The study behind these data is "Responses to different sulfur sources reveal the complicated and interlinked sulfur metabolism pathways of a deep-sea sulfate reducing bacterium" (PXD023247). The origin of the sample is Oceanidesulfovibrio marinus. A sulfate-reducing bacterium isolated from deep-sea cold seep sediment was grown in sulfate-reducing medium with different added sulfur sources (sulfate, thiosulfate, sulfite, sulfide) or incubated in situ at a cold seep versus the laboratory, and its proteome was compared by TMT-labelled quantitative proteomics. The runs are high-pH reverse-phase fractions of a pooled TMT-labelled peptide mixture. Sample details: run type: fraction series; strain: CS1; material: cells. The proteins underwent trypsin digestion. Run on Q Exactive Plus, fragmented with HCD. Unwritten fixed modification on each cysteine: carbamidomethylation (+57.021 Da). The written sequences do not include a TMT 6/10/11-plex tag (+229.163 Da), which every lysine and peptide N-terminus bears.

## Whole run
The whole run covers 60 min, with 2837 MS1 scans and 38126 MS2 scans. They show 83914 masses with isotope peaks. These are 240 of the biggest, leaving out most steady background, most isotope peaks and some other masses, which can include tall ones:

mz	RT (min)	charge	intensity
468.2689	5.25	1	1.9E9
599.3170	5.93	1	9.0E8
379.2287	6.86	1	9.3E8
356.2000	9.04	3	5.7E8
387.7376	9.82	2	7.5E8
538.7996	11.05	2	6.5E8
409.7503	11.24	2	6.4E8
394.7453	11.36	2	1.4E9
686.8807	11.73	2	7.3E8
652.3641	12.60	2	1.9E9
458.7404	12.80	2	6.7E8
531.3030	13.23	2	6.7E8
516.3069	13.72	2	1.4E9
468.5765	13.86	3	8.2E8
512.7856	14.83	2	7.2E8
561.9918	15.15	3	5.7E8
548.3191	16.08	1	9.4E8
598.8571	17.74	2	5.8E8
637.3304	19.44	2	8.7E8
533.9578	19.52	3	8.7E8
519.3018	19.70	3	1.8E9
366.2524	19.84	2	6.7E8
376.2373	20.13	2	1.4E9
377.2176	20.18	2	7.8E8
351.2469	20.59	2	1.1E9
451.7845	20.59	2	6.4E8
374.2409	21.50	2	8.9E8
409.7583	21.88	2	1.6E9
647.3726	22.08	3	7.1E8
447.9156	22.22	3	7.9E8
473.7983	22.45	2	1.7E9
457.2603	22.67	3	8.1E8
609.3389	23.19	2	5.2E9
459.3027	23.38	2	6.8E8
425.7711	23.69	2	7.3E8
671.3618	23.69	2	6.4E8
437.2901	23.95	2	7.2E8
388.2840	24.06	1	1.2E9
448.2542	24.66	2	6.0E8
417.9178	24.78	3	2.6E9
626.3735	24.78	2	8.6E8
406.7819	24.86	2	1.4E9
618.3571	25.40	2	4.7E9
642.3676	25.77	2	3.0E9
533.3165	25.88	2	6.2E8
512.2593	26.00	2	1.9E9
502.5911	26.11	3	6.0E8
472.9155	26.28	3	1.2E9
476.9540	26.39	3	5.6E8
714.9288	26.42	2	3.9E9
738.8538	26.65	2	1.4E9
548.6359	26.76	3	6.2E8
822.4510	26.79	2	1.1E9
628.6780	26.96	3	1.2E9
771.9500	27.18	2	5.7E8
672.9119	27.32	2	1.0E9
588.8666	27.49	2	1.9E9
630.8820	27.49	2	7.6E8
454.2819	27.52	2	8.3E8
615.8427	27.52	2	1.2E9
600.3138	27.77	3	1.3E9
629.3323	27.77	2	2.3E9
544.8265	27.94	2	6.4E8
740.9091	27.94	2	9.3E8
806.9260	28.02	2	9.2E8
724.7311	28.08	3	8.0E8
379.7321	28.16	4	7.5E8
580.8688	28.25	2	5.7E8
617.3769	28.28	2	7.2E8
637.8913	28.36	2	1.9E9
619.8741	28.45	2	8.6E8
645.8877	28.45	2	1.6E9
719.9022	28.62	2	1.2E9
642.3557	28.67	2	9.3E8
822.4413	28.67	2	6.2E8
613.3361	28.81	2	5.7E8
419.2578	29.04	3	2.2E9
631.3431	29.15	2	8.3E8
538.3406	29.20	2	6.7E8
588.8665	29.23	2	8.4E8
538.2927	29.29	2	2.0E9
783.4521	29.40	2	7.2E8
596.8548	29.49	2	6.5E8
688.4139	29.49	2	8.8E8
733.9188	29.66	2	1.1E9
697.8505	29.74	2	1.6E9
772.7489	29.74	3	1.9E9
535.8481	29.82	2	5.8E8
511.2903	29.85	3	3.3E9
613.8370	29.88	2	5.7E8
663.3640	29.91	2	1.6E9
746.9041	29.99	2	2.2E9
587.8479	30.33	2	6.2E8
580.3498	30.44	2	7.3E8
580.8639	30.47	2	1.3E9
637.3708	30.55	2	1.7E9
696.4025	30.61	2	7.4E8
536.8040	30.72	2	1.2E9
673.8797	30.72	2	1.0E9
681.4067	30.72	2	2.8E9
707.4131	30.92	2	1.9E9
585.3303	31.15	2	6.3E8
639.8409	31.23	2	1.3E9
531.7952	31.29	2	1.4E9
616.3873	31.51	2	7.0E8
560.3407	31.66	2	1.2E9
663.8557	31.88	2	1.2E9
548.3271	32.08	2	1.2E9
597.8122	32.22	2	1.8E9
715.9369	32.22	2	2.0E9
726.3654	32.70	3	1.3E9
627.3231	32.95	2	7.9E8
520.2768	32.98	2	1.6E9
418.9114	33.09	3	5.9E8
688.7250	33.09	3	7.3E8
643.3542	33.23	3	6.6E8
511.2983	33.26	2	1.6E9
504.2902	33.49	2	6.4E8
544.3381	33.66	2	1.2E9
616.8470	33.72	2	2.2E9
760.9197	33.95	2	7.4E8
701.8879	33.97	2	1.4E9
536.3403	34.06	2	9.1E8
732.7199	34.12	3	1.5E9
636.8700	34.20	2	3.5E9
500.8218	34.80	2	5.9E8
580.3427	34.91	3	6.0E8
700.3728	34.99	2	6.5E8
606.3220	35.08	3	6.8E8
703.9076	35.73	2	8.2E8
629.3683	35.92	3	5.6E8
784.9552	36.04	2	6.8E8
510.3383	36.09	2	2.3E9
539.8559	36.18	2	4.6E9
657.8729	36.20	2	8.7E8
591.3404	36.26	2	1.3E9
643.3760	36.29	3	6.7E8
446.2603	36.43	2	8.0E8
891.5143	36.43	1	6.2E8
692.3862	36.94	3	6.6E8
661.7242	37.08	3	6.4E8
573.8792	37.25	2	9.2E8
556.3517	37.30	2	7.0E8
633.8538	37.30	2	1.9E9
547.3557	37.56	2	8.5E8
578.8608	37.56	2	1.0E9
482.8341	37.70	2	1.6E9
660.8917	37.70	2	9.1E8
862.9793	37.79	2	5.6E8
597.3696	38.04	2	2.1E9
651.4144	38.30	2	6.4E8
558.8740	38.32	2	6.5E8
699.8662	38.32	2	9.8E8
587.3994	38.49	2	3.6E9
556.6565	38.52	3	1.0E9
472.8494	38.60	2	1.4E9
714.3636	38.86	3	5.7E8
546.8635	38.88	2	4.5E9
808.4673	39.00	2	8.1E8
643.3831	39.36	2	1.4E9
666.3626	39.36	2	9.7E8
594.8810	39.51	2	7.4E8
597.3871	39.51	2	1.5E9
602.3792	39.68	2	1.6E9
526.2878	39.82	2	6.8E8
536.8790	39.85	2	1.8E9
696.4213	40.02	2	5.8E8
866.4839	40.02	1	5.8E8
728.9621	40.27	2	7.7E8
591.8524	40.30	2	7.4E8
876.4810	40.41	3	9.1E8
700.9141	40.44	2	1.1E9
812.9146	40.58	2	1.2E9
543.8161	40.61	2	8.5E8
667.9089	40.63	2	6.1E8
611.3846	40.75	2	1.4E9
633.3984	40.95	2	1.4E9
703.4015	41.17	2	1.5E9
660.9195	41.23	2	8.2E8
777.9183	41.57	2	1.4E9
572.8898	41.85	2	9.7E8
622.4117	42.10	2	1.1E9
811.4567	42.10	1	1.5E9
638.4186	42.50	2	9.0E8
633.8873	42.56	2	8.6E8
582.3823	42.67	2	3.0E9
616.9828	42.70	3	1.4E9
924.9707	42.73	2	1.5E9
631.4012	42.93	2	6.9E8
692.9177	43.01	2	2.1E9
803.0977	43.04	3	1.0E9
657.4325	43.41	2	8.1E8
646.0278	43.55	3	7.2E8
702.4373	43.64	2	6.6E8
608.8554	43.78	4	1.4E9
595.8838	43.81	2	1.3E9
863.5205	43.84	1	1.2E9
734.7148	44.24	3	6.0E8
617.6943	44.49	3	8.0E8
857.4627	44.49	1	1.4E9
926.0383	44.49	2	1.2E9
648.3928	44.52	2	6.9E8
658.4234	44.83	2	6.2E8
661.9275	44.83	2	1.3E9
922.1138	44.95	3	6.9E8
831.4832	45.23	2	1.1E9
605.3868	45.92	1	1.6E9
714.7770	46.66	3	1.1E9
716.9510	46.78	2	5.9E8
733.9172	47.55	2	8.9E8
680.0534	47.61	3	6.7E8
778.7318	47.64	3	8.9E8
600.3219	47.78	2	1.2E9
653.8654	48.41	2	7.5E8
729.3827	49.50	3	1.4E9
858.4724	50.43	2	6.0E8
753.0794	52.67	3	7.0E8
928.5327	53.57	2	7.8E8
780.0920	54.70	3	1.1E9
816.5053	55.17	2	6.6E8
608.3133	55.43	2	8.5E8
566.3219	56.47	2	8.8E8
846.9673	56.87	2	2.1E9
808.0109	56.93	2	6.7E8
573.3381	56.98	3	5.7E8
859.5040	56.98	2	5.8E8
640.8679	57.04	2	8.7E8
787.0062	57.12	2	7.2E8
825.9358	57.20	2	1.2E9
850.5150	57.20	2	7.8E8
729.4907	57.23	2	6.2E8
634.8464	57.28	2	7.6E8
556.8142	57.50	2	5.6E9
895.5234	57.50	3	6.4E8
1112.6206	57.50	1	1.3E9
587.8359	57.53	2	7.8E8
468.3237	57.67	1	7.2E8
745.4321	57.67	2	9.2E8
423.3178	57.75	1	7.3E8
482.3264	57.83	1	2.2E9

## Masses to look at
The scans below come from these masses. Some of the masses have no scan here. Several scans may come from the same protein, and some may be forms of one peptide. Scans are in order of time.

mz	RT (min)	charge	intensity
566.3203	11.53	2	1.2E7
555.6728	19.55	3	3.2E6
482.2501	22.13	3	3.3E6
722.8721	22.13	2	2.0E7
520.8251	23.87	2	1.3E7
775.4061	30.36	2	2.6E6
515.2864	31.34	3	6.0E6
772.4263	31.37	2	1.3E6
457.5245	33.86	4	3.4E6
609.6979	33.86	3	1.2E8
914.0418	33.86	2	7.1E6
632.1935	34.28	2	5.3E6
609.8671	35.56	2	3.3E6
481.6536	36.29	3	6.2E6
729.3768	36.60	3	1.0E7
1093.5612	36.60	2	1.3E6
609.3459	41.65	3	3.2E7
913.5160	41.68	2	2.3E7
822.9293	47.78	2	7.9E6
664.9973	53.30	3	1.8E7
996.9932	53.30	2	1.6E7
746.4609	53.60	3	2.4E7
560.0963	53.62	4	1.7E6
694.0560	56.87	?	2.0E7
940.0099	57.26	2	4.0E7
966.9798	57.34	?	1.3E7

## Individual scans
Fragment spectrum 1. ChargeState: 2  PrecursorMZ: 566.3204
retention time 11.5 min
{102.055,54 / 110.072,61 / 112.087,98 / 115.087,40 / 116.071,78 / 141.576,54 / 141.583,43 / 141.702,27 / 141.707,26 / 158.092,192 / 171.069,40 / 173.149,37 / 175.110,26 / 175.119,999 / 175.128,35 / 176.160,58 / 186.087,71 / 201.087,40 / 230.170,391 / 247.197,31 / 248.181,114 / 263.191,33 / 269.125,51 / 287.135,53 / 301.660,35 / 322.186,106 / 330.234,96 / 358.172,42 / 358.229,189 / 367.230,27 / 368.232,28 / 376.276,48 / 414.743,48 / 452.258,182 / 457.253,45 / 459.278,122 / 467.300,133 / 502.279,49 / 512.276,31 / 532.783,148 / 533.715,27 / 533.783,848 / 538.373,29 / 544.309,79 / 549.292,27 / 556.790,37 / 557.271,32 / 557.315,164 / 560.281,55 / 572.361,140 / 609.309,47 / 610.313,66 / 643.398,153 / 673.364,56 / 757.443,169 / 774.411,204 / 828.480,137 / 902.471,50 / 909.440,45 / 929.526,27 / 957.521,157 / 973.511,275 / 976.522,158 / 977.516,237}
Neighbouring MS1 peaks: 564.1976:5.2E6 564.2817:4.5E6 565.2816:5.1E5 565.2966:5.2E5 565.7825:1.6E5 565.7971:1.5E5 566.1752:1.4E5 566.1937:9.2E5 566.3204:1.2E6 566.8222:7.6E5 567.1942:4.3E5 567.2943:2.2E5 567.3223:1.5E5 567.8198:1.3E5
Explained peaks: 175.119 is y1, 560.281 is y5, 673.364 is y6, 774.411 is y7, 358.229 is b1, 459.278 is b2, 572.361 is b3, 643.398 is b4, 757.443 is b5, 828.480 is b6, 957.521 is b7, 158.092 is y1-NH3, 287.135 is y2-NH3, 358.172 is y3-NH3, 330.234 is a1, 929.526 is a7, 557.315 is precursor-H2O++, 186.087 is AN internal, 201.087 is AE internal, 102.055 is Imm-E, 112.087 is Imm-R-NH3, 230.170 is intact tag
Rank 1: QTLANAER - very high, 99%
Source protein: DNA mismatch repair protein MutS (mutS, A0A6P1ZJL9)

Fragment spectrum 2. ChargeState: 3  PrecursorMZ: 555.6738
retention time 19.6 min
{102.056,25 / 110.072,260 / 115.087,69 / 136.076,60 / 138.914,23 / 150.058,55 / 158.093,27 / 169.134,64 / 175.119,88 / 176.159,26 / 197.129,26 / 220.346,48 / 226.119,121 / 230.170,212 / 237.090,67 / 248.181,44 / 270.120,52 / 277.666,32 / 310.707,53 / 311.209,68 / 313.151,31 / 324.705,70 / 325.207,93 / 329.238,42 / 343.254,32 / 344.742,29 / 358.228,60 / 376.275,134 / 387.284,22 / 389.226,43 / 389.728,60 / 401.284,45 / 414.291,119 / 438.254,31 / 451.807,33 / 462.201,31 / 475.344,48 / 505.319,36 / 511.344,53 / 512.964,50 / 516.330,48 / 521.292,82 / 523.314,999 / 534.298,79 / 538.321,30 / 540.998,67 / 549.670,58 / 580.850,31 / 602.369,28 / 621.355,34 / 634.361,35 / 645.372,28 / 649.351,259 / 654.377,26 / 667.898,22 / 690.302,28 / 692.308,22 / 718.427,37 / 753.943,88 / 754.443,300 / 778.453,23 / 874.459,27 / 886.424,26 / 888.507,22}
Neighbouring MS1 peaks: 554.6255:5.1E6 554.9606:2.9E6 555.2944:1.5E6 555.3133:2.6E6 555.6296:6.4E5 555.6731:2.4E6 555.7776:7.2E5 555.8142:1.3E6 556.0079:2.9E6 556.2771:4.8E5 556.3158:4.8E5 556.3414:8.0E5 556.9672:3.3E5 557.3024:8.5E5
Explained peaks: 376.275 is y1, 505.319 is y2, 634.361 is y3, 667.898 is y7++, 344.742 is b2++, 401.284 is b3++, 451.807 is b4++, 516.330 is b5++, 580.850 is b6++, 645.372 is b7++, 549.670 is precursor-H2O+++, 102.056 is Imm-E, 230.170 is intact tag
Rank 1: TKLTEEEK - high, 90%
Source protein: Alpha-S2-casein (CSN1S2, P02663, Bos taurus), a common contaminant

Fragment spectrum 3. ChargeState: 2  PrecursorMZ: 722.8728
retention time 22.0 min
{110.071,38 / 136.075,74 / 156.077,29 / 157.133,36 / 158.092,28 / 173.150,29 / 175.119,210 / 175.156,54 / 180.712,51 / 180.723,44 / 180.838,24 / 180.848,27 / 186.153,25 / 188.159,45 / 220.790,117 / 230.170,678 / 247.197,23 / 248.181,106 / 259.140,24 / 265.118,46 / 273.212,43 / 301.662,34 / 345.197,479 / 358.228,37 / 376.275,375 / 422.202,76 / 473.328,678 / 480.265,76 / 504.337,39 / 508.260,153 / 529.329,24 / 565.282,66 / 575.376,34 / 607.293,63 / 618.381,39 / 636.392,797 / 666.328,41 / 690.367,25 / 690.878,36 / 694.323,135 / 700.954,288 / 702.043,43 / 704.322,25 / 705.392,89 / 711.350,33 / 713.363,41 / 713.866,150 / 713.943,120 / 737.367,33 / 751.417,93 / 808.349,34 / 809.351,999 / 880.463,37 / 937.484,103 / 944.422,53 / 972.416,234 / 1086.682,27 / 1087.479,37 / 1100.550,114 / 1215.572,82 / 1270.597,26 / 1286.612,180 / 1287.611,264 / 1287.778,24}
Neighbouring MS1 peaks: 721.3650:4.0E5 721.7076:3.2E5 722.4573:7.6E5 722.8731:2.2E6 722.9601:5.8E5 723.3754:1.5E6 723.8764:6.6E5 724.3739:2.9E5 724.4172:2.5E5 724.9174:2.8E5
Explained peaks: 376.275 is y1, 473.328 is y2, 636.392 is y3, 751.417 is y4, 880.463 is y5, 937.484 is y6, 1100.550 is y7, 345.197 is b1, 508.260 is b2, 565.282 is b3, 694.323 is b4, 809.351 is b5, 972.416 is b6, 618.381 is y3-H2O, 480.265 is a2, 666.328 is a4, 944.422 is a6, 713.866 is precursor-H2O++, 136.075 is Imm-Y, 230.170 is intact tag
Rank 1: DYGEDYPK - very high, 99%
Source protein: Homocysteine biosynthesis enzyme sulfur-incorporation domain-containing protein (DQK91_03270, A0A6P1ZK58)

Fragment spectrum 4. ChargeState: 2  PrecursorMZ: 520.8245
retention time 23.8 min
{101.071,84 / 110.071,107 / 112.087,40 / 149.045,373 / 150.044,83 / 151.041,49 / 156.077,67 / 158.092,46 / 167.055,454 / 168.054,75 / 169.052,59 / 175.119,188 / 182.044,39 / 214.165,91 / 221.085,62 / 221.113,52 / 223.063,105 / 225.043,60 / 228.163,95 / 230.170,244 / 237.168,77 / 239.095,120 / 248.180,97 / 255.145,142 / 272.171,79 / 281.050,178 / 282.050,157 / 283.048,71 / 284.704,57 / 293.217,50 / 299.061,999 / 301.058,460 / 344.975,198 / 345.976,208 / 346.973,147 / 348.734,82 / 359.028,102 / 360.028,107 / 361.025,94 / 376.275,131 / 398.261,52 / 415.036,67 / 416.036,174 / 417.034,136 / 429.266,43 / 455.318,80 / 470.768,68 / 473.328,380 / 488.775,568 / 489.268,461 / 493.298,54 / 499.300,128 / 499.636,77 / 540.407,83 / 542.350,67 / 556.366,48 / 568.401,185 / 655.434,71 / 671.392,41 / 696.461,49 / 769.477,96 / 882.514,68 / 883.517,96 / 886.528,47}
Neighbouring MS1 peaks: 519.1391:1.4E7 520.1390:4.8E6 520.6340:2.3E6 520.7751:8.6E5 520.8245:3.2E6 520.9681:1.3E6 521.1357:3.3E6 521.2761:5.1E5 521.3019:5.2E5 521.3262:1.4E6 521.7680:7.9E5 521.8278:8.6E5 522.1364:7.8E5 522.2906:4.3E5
Explained peaks: 175.119 is y1, 272.171 is y2, 499.300 is y4, 429.266 is b2, 542.350 is b3, 655.434 is b4, 769.477 is b5, 158.092 is y1-NH3, 255.145 is y2-NH3, 101.071 is Imm-Q, 112.087 is Imm-R-NH3, 230.170 is intact tag
Rank 1: AQLLNPR - moderate, 65%
Source protein: Homocysteine biosynthesis enzyme sulfur-incorporation domain-containing protein (DQK91_03270, A0A6P1ZK58), if the peptide is right

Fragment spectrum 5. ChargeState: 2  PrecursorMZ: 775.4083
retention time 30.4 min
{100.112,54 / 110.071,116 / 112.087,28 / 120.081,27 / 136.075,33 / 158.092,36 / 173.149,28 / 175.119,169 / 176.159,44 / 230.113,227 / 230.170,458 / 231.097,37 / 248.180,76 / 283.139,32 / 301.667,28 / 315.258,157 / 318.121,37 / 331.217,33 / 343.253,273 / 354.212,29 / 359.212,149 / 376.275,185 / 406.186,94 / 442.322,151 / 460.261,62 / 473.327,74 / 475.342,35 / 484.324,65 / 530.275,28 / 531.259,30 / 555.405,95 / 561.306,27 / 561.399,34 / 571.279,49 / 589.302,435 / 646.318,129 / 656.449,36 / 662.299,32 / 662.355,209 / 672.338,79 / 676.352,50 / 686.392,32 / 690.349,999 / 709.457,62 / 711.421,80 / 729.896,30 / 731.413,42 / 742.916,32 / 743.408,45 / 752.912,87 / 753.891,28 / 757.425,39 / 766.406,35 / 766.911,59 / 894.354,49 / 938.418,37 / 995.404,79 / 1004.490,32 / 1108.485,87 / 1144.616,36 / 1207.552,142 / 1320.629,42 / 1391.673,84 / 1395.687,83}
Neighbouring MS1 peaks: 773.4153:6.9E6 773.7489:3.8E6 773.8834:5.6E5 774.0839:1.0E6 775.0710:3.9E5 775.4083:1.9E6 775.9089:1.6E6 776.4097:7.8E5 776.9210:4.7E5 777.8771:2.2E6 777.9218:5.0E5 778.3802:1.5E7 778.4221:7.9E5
Explained peaks: 175.119 is y1, 406.186 is y3, 894.354 is y8, 995.404 is y9, 1108.485 is y10, 1207.552 is y11, 343.253 is b1, 442.322 is b2, 555.405 is b3, 656.449 is b4, 1144.616 is b9, 158.092 is y1-NH3, 318.121 is y2-NH3, 315.258 is a1, 112.087 is Imm-R-NH3, 230.170 is intact tag
Rank 1: IVLTGCAAEACR - very high, 99%
Source protein: MiaB/RimO family radical SAM methylthiotransferase (E8L03_19075, A0ABX6NKZ7)

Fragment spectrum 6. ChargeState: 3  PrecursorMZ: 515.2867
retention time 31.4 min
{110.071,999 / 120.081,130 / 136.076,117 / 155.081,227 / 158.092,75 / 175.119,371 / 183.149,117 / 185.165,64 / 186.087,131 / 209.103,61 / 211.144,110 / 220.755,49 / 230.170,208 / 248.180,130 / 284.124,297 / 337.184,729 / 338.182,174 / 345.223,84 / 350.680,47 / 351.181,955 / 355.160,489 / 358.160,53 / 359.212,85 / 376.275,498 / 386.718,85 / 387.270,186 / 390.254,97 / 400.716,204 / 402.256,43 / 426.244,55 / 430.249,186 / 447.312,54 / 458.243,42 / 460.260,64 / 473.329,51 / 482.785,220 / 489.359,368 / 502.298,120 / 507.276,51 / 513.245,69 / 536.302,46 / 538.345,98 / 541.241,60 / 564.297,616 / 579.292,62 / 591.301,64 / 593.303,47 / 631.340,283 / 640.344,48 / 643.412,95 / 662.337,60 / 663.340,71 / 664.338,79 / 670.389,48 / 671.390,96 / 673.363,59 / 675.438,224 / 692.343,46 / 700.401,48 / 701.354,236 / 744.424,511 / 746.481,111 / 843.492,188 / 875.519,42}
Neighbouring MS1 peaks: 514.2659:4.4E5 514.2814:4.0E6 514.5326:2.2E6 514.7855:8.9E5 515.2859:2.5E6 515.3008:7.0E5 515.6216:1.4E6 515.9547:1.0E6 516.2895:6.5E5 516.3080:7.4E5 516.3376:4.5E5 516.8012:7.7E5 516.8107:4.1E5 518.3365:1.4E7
Explained peaks: 175.119 is y1, 387.270 is y3, 502.298 is y4, 631.340 is y5, 744.424 is y6, 843.492 is y7, 507.276 is b3, 564.297 is b4, 701.354 is b5, 351.181 is b5++, 400.716 is b6++, 579.292 is b9++, 158.092 is y1-NH3, 536.302 is a4, 673.363 is a5, 358.160 is IED internal, 110.071 is Imm-H, 136.076 is Imm-Y, 230.170 is intact tag
Rank 1: YGGGHVIEDLVR - very high, 99%
Source protein: Homocysteine biosynthesis enzyme sulfur-incorporation domain-containing protein (DQK91_03270, A0A6P1ZK58)

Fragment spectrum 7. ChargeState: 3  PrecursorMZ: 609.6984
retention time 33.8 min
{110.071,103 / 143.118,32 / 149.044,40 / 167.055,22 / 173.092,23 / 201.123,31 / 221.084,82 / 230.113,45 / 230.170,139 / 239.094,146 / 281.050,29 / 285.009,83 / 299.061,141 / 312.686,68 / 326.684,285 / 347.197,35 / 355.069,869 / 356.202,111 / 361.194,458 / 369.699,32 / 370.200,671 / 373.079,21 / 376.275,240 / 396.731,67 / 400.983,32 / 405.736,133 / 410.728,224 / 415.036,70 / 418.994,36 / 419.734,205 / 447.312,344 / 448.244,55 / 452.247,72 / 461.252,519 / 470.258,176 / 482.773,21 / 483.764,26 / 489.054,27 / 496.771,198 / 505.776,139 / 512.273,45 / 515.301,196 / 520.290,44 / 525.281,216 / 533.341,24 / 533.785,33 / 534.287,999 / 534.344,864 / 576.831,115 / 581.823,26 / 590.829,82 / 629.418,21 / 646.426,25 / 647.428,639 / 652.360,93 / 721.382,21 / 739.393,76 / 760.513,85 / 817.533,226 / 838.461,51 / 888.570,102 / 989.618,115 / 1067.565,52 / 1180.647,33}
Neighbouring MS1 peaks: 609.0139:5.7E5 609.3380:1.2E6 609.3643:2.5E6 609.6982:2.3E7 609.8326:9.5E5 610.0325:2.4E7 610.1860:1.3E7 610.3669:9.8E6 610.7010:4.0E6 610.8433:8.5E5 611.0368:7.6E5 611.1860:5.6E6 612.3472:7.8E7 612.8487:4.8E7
Explained peaks: 376.275 is y1, 447.312 is y2, 534.344 is y3, 647.428 is y4, 760.513 is y5, 817.533 is y6, 888.570 is y7, 989.618 is y8, 515.301 is b3, 652.360 is b4, 326.684 is b4++, 739.393 is b5, 370.200 is b5++, 838.461 is b6, 419.734 is b6++, 470.258 is b7++, 505.776 is b8++, 1067.565 is b9, 534.287 is b9++, 1180.647 is b10, 590.829 is b10++, 629.418 is y4-H2O, 721.382 is b5-H2O, 361.194 is b5-H2O++, 410.728 is b6-H2O++, 461.252 is b7-H2O++, 496.771 is b8-H2O++, 525.281 is b9-H2O++, 581.823 is b10-H2O++, 173.092 is TA internal, 201.123 is VT internal, 230.113 is TAG internal, 110.071 is Imm-H, 230.170 is intact tag
Rank 1: GLDHSVTAGIISAK - very high, 99%
Source protein: Probable periplasmic serine endoprotease DegP-like (DQK91_11640, A0A6P1ZI47)

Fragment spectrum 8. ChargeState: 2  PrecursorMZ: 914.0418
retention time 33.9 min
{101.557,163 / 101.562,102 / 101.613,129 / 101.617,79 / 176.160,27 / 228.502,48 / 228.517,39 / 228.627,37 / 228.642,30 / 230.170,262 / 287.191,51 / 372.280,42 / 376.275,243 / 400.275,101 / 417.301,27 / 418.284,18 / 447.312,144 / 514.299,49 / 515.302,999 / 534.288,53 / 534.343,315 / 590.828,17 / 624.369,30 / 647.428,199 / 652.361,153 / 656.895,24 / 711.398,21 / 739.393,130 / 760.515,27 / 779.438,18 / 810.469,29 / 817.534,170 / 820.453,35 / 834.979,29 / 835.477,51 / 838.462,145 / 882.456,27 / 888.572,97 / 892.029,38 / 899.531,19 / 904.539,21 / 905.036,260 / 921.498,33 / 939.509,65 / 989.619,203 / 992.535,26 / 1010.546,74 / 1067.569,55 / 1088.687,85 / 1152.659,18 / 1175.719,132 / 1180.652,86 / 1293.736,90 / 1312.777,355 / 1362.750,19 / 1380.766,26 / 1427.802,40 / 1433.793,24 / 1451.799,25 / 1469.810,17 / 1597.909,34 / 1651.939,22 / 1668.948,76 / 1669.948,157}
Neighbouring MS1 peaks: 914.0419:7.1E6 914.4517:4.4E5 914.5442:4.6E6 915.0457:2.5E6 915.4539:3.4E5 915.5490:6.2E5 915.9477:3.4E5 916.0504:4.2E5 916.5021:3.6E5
The same neutral mass as scan 7, in a different charge state and at about the same time. Shared peaks include that scan's y1, y2, y3, y4, y5, y6, y7 and y8.
Explained peaks: 376.275 is y1, 447.312 is y2, 534.343 is y3, 647.428 is y4, 760.515 is y5, 817.534 is y6, 888.572 is y7, 989.619 is y8, 1088.687 is y9, 1175.719 is y10, 1312.777 is y11, 656.895 is y11++, 1427.802 is y12, 287.191 is b1, 400.275 is b2, 515.302 is b3, 652.361 is b4, 739.393 is b5, 838.462 is b6, 939.509 is b7, 1010.546 is b8, 1067.569 is b9, 534.288 is b9++, 1180.652 is b10, 590.828 is b10++, 1293.736 is b11, 1380.766 is b12, 1451.799 is b13, 820.453 is b6-H2O, 921.498 is b7-H2O, 992.535 is b8-H2O, 1362.750 is b12-H2O, 1433.793 is b13-H2O, 372.280 is a2, 624.369 is a4, 711.398 is a5, 810.469 is a6, 1152.659 is a10, 905.036 is precursor-H2O++, 230.170 is intact tag
Rank 1: GLDHSVTAGIISAK - very high, 99%
Source protein: Probable periplasmic serine endoprotease DegP-like (DQK91_11640, A0A6P1ZI47)

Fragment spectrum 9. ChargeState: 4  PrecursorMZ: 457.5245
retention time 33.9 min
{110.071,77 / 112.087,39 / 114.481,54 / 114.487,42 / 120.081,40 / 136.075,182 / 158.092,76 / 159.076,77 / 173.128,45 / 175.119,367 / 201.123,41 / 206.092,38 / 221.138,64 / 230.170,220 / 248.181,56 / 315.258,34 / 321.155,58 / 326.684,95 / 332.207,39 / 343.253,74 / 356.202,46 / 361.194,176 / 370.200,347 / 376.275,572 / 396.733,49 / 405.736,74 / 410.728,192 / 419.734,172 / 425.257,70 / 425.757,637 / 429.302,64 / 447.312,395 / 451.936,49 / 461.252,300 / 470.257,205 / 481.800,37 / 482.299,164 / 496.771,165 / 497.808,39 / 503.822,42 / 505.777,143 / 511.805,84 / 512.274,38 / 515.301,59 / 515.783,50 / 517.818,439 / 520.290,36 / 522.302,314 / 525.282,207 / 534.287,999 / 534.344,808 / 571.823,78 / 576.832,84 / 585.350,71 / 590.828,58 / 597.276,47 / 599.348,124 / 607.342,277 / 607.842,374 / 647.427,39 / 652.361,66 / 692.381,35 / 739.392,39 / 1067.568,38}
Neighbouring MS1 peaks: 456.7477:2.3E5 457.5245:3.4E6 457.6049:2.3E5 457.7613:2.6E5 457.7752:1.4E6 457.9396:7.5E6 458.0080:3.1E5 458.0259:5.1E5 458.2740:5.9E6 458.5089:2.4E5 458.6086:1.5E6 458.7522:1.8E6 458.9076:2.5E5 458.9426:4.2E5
The same neutral mass as scan 8, at another charge and at about the same time. Recurring here: scan 8's b5, b9, b9++, b10++, y1, y2, y3 and y4.
Explained peaks: 376.275 is y1, 447.312 is y2, 534.344 is y3, 647.427 is y4, 515.301 is b3, 652.361 is b4, 326.684 is b4++, 739.392 is b5, 370.200 is b5++, 419.734 is b6++, 470.257 is b7++, 505.777 is b8++, 1067.568 is b9, 534.287 is b9++, 590.828 is b10++, 429.302 is y2-H2O, 361.194 is b5-H2O++, 410.728 is b6-H2O++, 461.252 is b7-H2O++, 496.771 is b8-H2O++, 525.282 is b9-H2O++, 159.076 is SA internal, 173.128 is VT-CO internal, 201.123 is VT internal, 110.071 is Imm-H, 230.170 is intact tag
Rank 1: GLDHSVTAGIISAK - very high, 99%
Source protein: Probable periplasmic serine endoprotease DegP-like (DQK91_11640, A0A6P1ZI47)

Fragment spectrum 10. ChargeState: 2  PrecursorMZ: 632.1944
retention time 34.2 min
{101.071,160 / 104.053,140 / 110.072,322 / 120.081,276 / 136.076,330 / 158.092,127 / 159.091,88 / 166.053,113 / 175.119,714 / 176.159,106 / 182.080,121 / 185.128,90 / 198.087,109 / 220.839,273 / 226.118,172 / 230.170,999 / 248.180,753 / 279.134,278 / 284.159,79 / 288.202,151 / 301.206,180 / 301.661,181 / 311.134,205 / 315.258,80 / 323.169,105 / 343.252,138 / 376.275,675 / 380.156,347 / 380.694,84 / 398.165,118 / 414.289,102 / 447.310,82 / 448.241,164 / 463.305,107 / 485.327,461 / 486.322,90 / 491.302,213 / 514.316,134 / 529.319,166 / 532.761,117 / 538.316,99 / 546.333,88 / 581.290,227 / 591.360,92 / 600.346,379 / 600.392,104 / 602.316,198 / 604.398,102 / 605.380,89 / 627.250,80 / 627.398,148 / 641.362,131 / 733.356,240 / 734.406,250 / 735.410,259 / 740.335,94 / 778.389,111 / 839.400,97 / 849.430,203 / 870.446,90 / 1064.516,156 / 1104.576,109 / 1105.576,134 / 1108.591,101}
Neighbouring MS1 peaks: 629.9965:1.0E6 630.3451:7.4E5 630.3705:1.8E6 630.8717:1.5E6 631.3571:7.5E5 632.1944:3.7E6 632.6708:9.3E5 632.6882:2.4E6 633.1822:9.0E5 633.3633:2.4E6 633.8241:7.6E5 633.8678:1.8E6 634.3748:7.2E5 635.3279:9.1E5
Explained peaks: -
Rank 1: none found

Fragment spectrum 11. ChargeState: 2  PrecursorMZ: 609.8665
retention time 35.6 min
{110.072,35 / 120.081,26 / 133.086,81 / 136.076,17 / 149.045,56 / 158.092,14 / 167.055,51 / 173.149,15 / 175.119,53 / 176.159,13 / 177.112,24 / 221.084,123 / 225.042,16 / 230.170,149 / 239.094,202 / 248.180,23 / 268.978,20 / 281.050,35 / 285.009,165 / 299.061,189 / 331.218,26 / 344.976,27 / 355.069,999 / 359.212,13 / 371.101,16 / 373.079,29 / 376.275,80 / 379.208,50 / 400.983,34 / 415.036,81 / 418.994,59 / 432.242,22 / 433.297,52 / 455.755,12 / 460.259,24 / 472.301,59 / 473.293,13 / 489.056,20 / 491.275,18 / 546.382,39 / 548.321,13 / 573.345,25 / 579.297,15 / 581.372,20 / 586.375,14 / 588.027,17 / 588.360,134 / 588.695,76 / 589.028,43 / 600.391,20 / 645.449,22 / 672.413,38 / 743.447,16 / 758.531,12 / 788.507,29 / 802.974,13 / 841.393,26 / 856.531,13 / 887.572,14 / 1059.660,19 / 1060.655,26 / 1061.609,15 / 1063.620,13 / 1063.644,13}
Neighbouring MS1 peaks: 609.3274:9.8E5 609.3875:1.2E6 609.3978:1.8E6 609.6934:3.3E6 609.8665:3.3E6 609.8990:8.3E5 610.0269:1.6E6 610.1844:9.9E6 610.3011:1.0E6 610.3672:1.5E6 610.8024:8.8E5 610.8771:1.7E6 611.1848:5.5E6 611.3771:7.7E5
Explained peaks: 175.119 is y1, 359.212 is b1, 472.301 is b2, 672.413 is b4, 743.447 is b5, 856.531 is b6, 158.092 is y1-NH3, 331.218 is a1, 230.170 is intact tag
Rank 1: ELSIALTSR - high, 90%
Source protein: DNA mismatch repair protein MutS (mutS, A0A6P1ZJL9)
Probable second peptide in the scan: TELVLGK, 2+, precursor 609.40. Ions: 376.275 is y1, 433.297 is y2, 460.259 is b2, 546.382 is y3, 573.345 is b3, 645.449 is y4, 758.531 is y5, 887.572 is y6

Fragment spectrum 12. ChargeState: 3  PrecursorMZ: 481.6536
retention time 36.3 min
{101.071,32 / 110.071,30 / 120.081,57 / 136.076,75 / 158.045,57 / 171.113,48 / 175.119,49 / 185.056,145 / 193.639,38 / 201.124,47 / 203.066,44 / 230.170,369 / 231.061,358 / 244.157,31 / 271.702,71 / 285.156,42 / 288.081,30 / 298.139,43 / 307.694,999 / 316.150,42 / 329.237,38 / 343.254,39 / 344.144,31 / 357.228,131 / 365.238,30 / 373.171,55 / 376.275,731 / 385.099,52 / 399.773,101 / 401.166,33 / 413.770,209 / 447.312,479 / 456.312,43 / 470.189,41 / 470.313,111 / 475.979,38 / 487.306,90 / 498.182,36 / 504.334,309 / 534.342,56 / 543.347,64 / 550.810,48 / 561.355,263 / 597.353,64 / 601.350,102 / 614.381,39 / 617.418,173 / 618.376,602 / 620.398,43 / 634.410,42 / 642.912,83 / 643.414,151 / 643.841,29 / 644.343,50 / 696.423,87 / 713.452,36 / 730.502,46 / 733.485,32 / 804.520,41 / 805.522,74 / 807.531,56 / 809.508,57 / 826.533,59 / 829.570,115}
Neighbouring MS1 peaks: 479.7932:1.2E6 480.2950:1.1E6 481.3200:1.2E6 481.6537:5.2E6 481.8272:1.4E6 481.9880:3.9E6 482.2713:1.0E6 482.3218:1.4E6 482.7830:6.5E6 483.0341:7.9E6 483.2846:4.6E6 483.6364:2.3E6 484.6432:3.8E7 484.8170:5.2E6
Explained peaks: 376.275 is y1, 504.334 is y2, 617.418 is y3, 730.502 is y4, 829.570 is y5, 193.639 is b1++, 614.381 is b3, 307.694 is b3++, 713.452 is b4, 357.228 is b4++, 826.533 is b5, 413.770 is b5++, 470.313 is b6++, 534.342 is b7++, 487.306 is y2-NH3, 244.157 is y2-NH3++, 597.353 is b3-NH3, 696.423 is b4-NH3, 809.508 is b5-NH3, 475.979 is precursor-NH3+++, 101.071 is Imm-Q, 230.170 is intact tag
Rank 1: RIDVLLQK - very high, 99%
Source protein: TolC family protein (E8L03_05520, A0ABX6NCT7)

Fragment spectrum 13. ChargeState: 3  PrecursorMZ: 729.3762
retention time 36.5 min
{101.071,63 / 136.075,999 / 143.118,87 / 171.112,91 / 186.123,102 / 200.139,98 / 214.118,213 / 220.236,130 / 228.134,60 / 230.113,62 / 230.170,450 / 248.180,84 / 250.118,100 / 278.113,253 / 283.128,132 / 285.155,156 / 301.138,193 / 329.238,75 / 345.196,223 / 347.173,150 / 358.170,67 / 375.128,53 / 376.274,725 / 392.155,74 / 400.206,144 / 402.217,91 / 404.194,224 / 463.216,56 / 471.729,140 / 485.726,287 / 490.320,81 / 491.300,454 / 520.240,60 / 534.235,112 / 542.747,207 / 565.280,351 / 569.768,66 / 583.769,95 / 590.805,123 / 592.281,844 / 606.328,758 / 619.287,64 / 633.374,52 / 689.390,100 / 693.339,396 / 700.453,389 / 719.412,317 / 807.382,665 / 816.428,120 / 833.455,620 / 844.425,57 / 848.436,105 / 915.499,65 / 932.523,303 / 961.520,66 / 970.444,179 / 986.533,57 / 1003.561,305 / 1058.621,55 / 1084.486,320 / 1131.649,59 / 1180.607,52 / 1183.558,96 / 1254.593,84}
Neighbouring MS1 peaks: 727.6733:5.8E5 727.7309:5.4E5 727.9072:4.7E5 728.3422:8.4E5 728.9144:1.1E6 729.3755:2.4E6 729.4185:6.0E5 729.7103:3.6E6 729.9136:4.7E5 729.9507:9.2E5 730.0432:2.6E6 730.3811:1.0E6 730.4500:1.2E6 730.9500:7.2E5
Explained peaks: 376.274 is y1, 491.300 is y2, 606.328 is y3, 719.412 is y4, 833.455 is y5, 932.523 is y6, 1003.561 is y7, 345.196 is b1, 402.217 is b2, 565.280 is b3, 693.339 is b4, 807.382 is b5, 970.444 is b6, 1084.486 is b7, 1183.558 is b8, 1254.593 is b9, 816.428 is y5-NH3, 915.499 is y6-NH3, 986.533 is y7-NH3, 143.118 is VA-CO internal, 171.112 is VA internal, 186.123 is NV-CO internal, 200.139 is NL-CO internal, 214.118 is NV internal, 228.134 is NL internal, 250.118 is NY-CO internal, 278.113 is NY internal, 285.155 is NVA internal, 392.155 is NYN internal, 101.071 is Imm-Q, 136.075 is Imm-Y, 230.170 is intact tag
Rank 1: N(+0.98)GYQNYNVAVNLDDK - very high, 99%
Source protein: Homocysteine biosynthesis enzyme sulfur-incorporation domain-containing protein (DQK91_03270, A0A6P1ZK58)

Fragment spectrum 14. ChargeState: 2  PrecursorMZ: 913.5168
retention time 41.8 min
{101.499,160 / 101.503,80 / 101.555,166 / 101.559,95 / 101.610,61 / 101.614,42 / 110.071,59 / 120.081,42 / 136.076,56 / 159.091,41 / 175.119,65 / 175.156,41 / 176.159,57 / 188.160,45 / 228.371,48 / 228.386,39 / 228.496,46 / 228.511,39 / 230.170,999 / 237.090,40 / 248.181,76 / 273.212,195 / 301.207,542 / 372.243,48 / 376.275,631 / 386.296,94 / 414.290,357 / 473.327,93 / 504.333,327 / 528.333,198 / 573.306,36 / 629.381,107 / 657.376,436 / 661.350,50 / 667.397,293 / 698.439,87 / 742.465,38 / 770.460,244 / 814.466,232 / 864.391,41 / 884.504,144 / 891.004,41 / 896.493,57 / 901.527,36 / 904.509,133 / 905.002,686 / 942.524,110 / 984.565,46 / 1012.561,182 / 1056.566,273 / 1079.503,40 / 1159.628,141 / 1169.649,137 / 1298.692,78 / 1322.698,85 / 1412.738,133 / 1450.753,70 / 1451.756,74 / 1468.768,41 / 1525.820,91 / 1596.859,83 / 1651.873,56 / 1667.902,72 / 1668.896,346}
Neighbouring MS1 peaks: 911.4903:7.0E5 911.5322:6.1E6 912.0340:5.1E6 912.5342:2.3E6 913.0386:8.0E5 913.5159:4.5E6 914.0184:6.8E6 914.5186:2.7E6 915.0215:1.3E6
Explained peaks: 376.275 is y1, 504.333 is y2, 667.397 is y3, 814.466 is y4, 942.524 is y5, 1056.566 is y6, 1169.649 is y7, 1298.692 is y8, 1412.738 is y9, 1525.820 is y10, 301.207 is b1, 414.290 is b2, 528.333 is b3, 657.376 is b4, 770.460 is b5, 884.504 is b6, 1012.561 is b7, 1159.628 is b8, 1322.698 is b9, 1450.753 is b10, 273.212 is a1, 386.296 is a2, 629.381 is a4, 742.465 is a5, 984.565 is a7, 904.509 is precursor-H2O++, 905.002 is precursor-NH3++, 120.081 is Imm-F, 136.076 is Imm-Y, 230.170 is intact tag, 1451.756 is b10 M+1
Rank 1: ALNEINQFYQK - very high, 99%
Source protein: Alpha-S2-casein (CSN1S2, P02663, Bos taurus), a common contaminant

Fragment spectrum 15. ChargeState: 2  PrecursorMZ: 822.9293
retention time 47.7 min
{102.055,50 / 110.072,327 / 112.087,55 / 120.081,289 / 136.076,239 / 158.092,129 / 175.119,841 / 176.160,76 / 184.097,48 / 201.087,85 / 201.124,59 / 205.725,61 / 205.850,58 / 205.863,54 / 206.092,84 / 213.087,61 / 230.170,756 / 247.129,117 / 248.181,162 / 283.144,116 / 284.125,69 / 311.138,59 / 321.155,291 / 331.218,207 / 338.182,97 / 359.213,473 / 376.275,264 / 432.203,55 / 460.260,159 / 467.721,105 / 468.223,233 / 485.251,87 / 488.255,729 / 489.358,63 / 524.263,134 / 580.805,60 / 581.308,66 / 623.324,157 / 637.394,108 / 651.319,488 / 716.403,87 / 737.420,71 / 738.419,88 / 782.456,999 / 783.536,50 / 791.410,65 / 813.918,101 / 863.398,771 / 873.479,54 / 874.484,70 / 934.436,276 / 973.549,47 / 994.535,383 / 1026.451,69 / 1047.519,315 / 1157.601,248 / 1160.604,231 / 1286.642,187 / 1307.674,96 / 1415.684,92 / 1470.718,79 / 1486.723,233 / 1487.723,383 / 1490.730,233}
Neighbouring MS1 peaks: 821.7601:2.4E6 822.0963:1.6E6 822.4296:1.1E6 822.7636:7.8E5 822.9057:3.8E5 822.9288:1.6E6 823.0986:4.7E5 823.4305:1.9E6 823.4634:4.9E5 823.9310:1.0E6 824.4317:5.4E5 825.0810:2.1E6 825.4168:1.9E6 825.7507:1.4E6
Explained peaks: 175.119 is y1, 338.182 is y2, 485.251 is y3, 782.456 is y6, 994.535 is y8, 1157.601 is y9, 1286.642 is y10, 359.213 is b1, 488.255 is b2, 651.319 is b3, 863.398 is b5, 934.436 is b6, 1047.519 is b7, 1160.604 is b8, 1307.674 is b9, 158.092 is y1-NH3, 321.155 is y2-NH3, 468.223 is y3-NH3, 581.308 is y4-NH3, 331.218 is a1, 460.260 is a2, 623.324 is a3, 813.918 is precursor-H2O++, 213.087 is PD internal, 283.144 is FY-CO internal, 284.125 is PDA internal, 311.138 is FY internal, 102.055 is Imm-E, 112.087 is Imm-R-NH3, 120.081 is Imm-F, 136.076 is Imm-Y, 230.170 is intact tag
Rank 1: EEYPDALLFYR - very high, 99%
Source protein: DNA mismatch repair protein MutS (mutS, A0A6P1ZJL9)

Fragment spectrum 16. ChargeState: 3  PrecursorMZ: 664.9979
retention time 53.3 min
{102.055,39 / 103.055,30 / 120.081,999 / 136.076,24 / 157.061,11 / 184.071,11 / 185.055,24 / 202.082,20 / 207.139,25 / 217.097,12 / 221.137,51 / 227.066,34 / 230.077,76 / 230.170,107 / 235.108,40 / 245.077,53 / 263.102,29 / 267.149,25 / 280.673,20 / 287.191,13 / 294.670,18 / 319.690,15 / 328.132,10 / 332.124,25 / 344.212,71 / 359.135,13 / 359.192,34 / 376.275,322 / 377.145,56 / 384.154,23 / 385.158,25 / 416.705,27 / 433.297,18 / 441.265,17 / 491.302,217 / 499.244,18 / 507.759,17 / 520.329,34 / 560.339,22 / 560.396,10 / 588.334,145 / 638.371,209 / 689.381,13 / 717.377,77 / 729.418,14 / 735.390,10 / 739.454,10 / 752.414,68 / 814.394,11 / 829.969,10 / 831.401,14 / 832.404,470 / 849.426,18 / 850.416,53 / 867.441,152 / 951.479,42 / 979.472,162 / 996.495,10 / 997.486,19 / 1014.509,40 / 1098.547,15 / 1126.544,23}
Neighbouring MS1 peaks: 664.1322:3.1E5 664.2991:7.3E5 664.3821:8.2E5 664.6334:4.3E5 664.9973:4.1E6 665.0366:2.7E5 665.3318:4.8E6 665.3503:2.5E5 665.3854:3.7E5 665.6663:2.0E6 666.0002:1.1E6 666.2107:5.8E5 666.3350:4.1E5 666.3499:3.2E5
Explained peaks: 376.275 is y1, 491.302 is y2, 638.371 is y3, 319.690 is y3++, 752.414 is y4, 867.441 is y5, 1014.509 is y6, 507.759 is y6++, 287.191 is b1, 344.212 is b2, 441.265 is b3, 588.334 is b4, 717.377 is b5, 832.404 is b6, 979.472 is b7, 1126.544 is b8, 735.390 is y4-NH3, 849.426 is y5-H2O, 850.416 is y5-NH3, 996.495 is y6-H2O, 997.486 is y6-NH3, 499.244 is y6-NH3++, 814.394 is b6-H2O, 560.339 is a4, 689.381 is a5, 951.479 is a7, 1098.547 is a8, 202.082 is N(+0.98)N-CO internal, 227.066 is ED-H2O internal, 230.077 is N(+0.98)N internal, 235.108 is DF-CO internal, 245.077 is ED internal, 263.102 is DF internal, 377.145 is FN(+0.98)N internal, 102.055 is Imm-E, 120.081 is Imm-F, 230.170 is intact tag
Rank 1: GGPFEDFFN(+0.98)NFDK - high, 95%
Source protein: Probable periplasmic serine endoprotease DegP-like (DQK91_11640, A0A6P1ZI47)

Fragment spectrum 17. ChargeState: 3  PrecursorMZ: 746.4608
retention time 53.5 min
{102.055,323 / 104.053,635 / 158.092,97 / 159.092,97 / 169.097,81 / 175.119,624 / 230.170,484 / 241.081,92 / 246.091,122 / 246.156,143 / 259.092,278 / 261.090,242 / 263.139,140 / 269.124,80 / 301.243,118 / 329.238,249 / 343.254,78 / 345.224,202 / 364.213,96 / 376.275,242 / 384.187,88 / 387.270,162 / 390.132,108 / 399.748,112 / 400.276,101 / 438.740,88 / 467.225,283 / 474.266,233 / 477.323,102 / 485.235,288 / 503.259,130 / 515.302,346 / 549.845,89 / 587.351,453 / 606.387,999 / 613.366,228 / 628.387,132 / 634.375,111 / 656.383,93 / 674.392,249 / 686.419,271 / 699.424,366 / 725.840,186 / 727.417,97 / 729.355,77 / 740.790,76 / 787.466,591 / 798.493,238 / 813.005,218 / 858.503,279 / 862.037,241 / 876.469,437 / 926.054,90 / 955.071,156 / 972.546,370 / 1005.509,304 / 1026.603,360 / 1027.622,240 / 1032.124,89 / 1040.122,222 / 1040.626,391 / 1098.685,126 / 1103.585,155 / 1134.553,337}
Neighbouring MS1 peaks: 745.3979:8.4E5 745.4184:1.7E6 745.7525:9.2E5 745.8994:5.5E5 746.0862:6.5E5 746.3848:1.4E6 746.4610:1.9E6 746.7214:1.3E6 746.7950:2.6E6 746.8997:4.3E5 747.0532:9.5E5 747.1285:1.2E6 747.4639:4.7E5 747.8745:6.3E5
Explained peaks: 175.119 is y1, 387.270 is y3, 613.366 is y5, 1098.685 is y8, 549.845 is y8++, 606.387 is y9++, 862.037 is y14++, 955.071 is y16++, 329.238 is b1, 400.276 is b2, 515.302 is b3, 628.387 is b4, 699.424 is b5, 798.493 is b6, 1026.603 is b8, 813.005 is b12++, 926.054 is b14++, 1032.124 is b16++, 158.092 is y1-NH3, 301.243 is a1, 740.790 is precursor-NH3+++, 102.055 is Imm-E, 230.170 is intact tag
Rank 1: VADLAVLDLAGKPELVR - very high, 99%
Source protein: DNA mismatch repair protein MutS (mutS, A0A6P1ZJL9)
Probable second peptide in the scan: IETTAMEEMNATVLEVAR, 3+, precursor 746.38. Ions: 246.156 is y2, 345.224 is y3, 474.266 is y4, 587.351 is y5, 674.392 is b4, 686.419 is y6, 787.466 is y7, 858.503 is y8, 876.469 is b6, 972.546 is y9, 1005.509 is b7, 1103.585 is y10, 1134.553 is b8

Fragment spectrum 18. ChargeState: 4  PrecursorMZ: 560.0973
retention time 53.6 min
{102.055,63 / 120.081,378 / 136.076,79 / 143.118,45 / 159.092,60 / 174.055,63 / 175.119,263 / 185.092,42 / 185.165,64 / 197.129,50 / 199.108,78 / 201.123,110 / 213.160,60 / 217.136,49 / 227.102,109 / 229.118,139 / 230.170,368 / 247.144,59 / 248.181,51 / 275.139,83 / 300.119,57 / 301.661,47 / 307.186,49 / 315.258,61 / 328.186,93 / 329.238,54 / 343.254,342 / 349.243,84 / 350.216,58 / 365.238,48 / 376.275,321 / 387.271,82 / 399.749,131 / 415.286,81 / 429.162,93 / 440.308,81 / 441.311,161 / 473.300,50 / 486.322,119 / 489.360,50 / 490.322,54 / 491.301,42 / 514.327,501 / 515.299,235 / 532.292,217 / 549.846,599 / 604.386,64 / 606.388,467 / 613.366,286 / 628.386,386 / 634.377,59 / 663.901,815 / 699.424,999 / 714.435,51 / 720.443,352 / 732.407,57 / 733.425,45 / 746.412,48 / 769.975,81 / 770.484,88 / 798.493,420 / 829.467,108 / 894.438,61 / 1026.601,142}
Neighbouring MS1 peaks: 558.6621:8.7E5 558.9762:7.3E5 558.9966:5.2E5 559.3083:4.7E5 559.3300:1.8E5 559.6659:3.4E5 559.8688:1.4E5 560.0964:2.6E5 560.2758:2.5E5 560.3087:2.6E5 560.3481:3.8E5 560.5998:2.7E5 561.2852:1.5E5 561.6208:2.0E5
The same neutral mass as scan 17, in a different charge state and at about the same time. Recurring here: scan 17's b5, b6, b8, y1, y3, y5, y8++ and y9++.
Explained peaks: 175.119 is y1, 387.271 is y3, 613.366 is y5, 307.186 is y5++, 514.327 is y7++, 549.846 is y8++, 606.388 is y9++, 663.901 is y10++, 720.443 is y11++, 769.975 is y12++, 329.238 is b1, 515.299 is b3, 628.386 is b4, 699.424 is b5, 798.493 is b6, 1026.601 is b8, 185.165 is VL-CO internal, 199.108 is PE-CO internal, 201.123 is DL-CO internal, 213.160 is VL internal, 227.102 is PE internal, 229.118 is DL internal, 328.186 is VLD internal, 415.286 is GK internal, 486.322 is AGK internal, 102.055 is Imm-E, 230.170 is intact tag
Rank 1: VADLAVLDLAGKPELVR - very high, 99%
Source protein: DNA mismatch repair protein MutS (mutS, A0A6P1ZJL9)

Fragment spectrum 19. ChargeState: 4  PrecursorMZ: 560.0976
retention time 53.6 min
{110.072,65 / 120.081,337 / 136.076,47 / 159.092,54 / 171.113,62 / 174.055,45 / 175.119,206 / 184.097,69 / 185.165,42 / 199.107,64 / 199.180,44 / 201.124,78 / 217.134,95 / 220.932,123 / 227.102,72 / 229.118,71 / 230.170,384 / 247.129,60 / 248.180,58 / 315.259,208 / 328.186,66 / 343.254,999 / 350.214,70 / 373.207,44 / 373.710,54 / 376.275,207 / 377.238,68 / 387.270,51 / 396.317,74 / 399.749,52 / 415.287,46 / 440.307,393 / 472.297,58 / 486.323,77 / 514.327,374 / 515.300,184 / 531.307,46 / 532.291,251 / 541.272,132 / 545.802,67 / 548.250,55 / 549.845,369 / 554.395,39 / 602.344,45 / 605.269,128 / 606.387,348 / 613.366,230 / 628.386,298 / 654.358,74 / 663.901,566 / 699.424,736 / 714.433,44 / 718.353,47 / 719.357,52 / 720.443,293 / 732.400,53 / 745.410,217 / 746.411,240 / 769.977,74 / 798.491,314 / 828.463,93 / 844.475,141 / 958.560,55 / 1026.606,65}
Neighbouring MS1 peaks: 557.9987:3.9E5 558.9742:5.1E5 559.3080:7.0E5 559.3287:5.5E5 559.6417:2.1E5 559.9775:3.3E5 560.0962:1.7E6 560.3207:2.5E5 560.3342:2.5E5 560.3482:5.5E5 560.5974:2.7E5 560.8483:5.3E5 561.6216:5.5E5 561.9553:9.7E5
Same neutral mass as scan 17, in a different charge state and at about the same time. The peaks in common include that scan's b5, b6, b8, y1, y3, y5, y8++ and y9++.
Explained peaks: 175.119 is y1, 387.270 is y3, 613.366 is y5, 514.327 is y7++, 549.845 is y8++, 606.387 is y9++, 663.901 is y10++, 720.443 is y11++, 769.977 is y12++, 515.300 is b3, 628.386 is b4, 699.424 is b5, 798.491 is b6, 1026.606 is b8, 171.113 is AV internal, 199.107 is PE-CO internal, 201.124 is DL-CO internal, 227.102 is PE internal, 229.118 is DL internal, 328.186 is VLD internal, 415.287 is GK internal, 486.323 is AGK internal, 230.170 is intact tag
Rank 1: VADLAVLDLAGKPELVR - very high, 99%
Source protein: DNA mismatch repair protein MutS (mutS, A0A6P1ZJL9)

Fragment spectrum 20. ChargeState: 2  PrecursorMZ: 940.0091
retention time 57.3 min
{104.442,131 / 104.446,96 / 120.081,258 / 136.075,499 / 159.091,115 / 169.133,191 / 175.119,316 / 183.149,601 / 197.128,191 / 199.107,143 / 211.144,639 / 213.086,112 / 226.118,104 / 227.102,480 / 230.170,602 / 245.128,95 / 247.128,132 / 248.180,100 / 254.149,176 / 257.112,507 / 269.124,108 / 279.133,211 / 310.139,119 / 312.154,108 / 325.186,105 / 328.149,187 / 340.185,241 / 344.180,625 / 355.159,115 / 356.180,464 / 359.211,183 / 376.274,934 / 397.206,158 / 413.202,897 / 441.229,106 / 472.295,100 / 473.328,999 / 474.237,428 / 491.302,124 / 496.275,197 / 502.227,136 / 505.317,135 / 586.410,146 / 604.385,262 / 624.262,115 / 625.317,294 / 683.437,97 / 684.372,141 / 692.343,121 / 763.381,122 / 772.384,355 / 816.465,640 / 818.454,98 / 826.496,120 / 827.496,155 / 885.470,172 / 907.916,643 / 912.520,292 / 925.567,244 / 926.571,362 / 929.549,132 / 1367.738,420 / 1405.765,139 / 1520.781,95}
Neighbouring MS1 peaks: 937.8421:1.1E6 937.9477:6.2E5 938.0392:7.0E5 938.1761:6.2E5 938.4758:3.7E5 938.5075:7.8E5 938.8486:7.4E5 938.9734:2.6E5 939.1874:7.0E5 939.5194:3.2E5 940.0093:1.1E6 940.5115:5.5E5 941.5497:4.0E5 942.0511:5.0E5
Explained peaks: 175.119 is y1, 359.211 is b1, 474.237 is b2, 692.343 is b4, 763.381 is b5, 912.520 is y9-NH3, 120.081 is Imm-F, 159.091 is Imm-W, 230.170 is intact tag
Rank 1: EDFAAWLETAAGVLR with an M+1 precursor - high, 85%
Source protein: Methylenetetrahydrofolate--tRNA-(uracil-5-)-methyltransferase TrmFO (trmFO, A0ABX6NER1)

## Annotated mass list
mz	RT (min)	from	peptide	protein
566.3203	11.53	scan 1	QTLANAER	mutS
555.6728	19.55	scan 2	TKLTEEEK	CSN1S2 of Bos taurus, a contaminant
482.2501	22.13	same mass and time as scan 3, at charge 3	DYGEDYPK	Homocysteine biosynthesis enzyme sulfur-incorporation domain-containing protein (A0A6P1ZK58)
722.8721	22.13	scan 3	DYGEDYPK	Homocysteine biosynthesis enzyme sulfur-incorporation domain-containing protein (A0A6P1ZK58)
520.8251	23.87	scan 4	AQLLNPR (uncertain)	Homocysteine biosynthesis enzyme sulfur-incorporation domain-containing protein (A0A6P1ZK58), if the peptide is right
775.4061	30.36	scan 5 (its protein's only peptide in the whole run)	IVLTGCAAEACR	MiaB/RimO family radical SAM methylthiotransferase (A0ABX6NKZ7) (rests on one peptide)
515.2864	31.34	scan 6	YGGGHVIEDLVR	Homocysteine biosynthesis enzyme sulfur-incorporation domain-containing protein (A0A6P1ZK58)
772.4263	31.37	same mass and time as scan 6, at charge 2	YGGGHVIEDLVR	Homocysteine biosynthesis enzyme sulfur-incorporation domain-containing protein (A0A6P1ZK58)
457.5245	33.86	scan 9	GLDHSVTAGIISAK	Probable periplasmic serine endoprotease DegP-like (A0A6P1ZI47)
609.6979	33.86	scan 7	GLDHSVTAGIISAK	Probable periplasmic serine endoprotease DegP-like (A0A6P1ZI47)
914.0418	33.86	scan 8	GLDHSVTAGIISAK	Probable periplasmic serine endoprotease DegP-like (A0A6P1ZI47)
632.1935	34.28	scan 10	unassigned	-
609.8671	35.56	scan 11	ELSIALTSR	mutS
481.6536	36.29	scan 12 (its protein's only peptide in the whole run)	RIDVLLQK	TolC family protein (A0ABX6NCT7) (rests on one peptide)
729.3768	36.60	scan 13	N(+0.98)GYQNYNVAVNLDDK	Homocysteine biosynthesis enzyme sulfur-incorporation domain-containing protein (A0A6P1ZK58)
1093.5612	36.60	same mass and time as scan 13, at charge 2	N(+0.98)GYQNYNVAVNLDDK	Homocysteine biosynthesis enzyme sulfur-incorporation domain-containing protein (A0A6P1ZK58)
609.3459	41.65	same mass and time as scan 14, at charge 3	ALNEINQFYQK	CSN1S2 of Bos taurus, a contaminant
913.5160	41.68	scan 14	ALNEINQFYQK	CSN1S2 of Bos taurus, a contaminant
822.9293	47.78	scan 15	EEYPDALLFYR	mutS
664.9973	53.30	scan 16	GGPFEDFFN(+0.98)NFDK	Probable periplasmic serine endoprotease DegP-like (A0A6P1ZI47)
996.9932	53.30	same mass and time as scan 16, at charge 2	GGPFEDFFN(+0.98)NFDK	Probable periplasmic serine endoprotease DegP-like (A0A6P1ZI47)
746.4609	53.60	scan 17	VADLAVLDLAGKPELVR	mutS
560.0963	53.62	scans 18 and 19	VADLAVLDLAGKPELVR	mutS
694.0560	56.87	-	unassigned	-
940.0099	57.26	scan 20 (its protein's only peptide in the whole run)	EDFAAWLETAAGVLR with an M+1 precursor	trmFO (rests on one peptide)
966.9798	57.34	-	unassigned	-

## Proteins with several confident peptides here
- Scans 1, 11, 15, 17, 18 and 19: 4 peptides of DNA mismatch repair protein MutS (mutS, A0A6P1ZJL9). These scans cover residues 18-28, 46-54, 219-235 and 502-509 of its 896 residues.
- Scans 2 and 14: 2 peptides of Alpha-S2-casein (CSN1S2, P02663, Bos taurus), a common contaminant. These scans cover residues 96-106 and 166-173 of its 222 residues.
- Scans 3, 6 and 13: 3 peptides of Homocysteine biosynthesis enzyme sulfur-incorporation domain-containing protein (DQK91_03270, A0A6P1ZK58). These scans cover residues 130-141, 181-195 and 330-337 of its 402 residues. Scan 4 may belong here too.
- Scans 7, 8, 9 and 16: 2 peptides of Probable periplasmic serine endoprotease DegP-like (DQK91_11640, A0A6P1ZI47). These scans cover residues 72-84 and 180-193 of its 476 residues.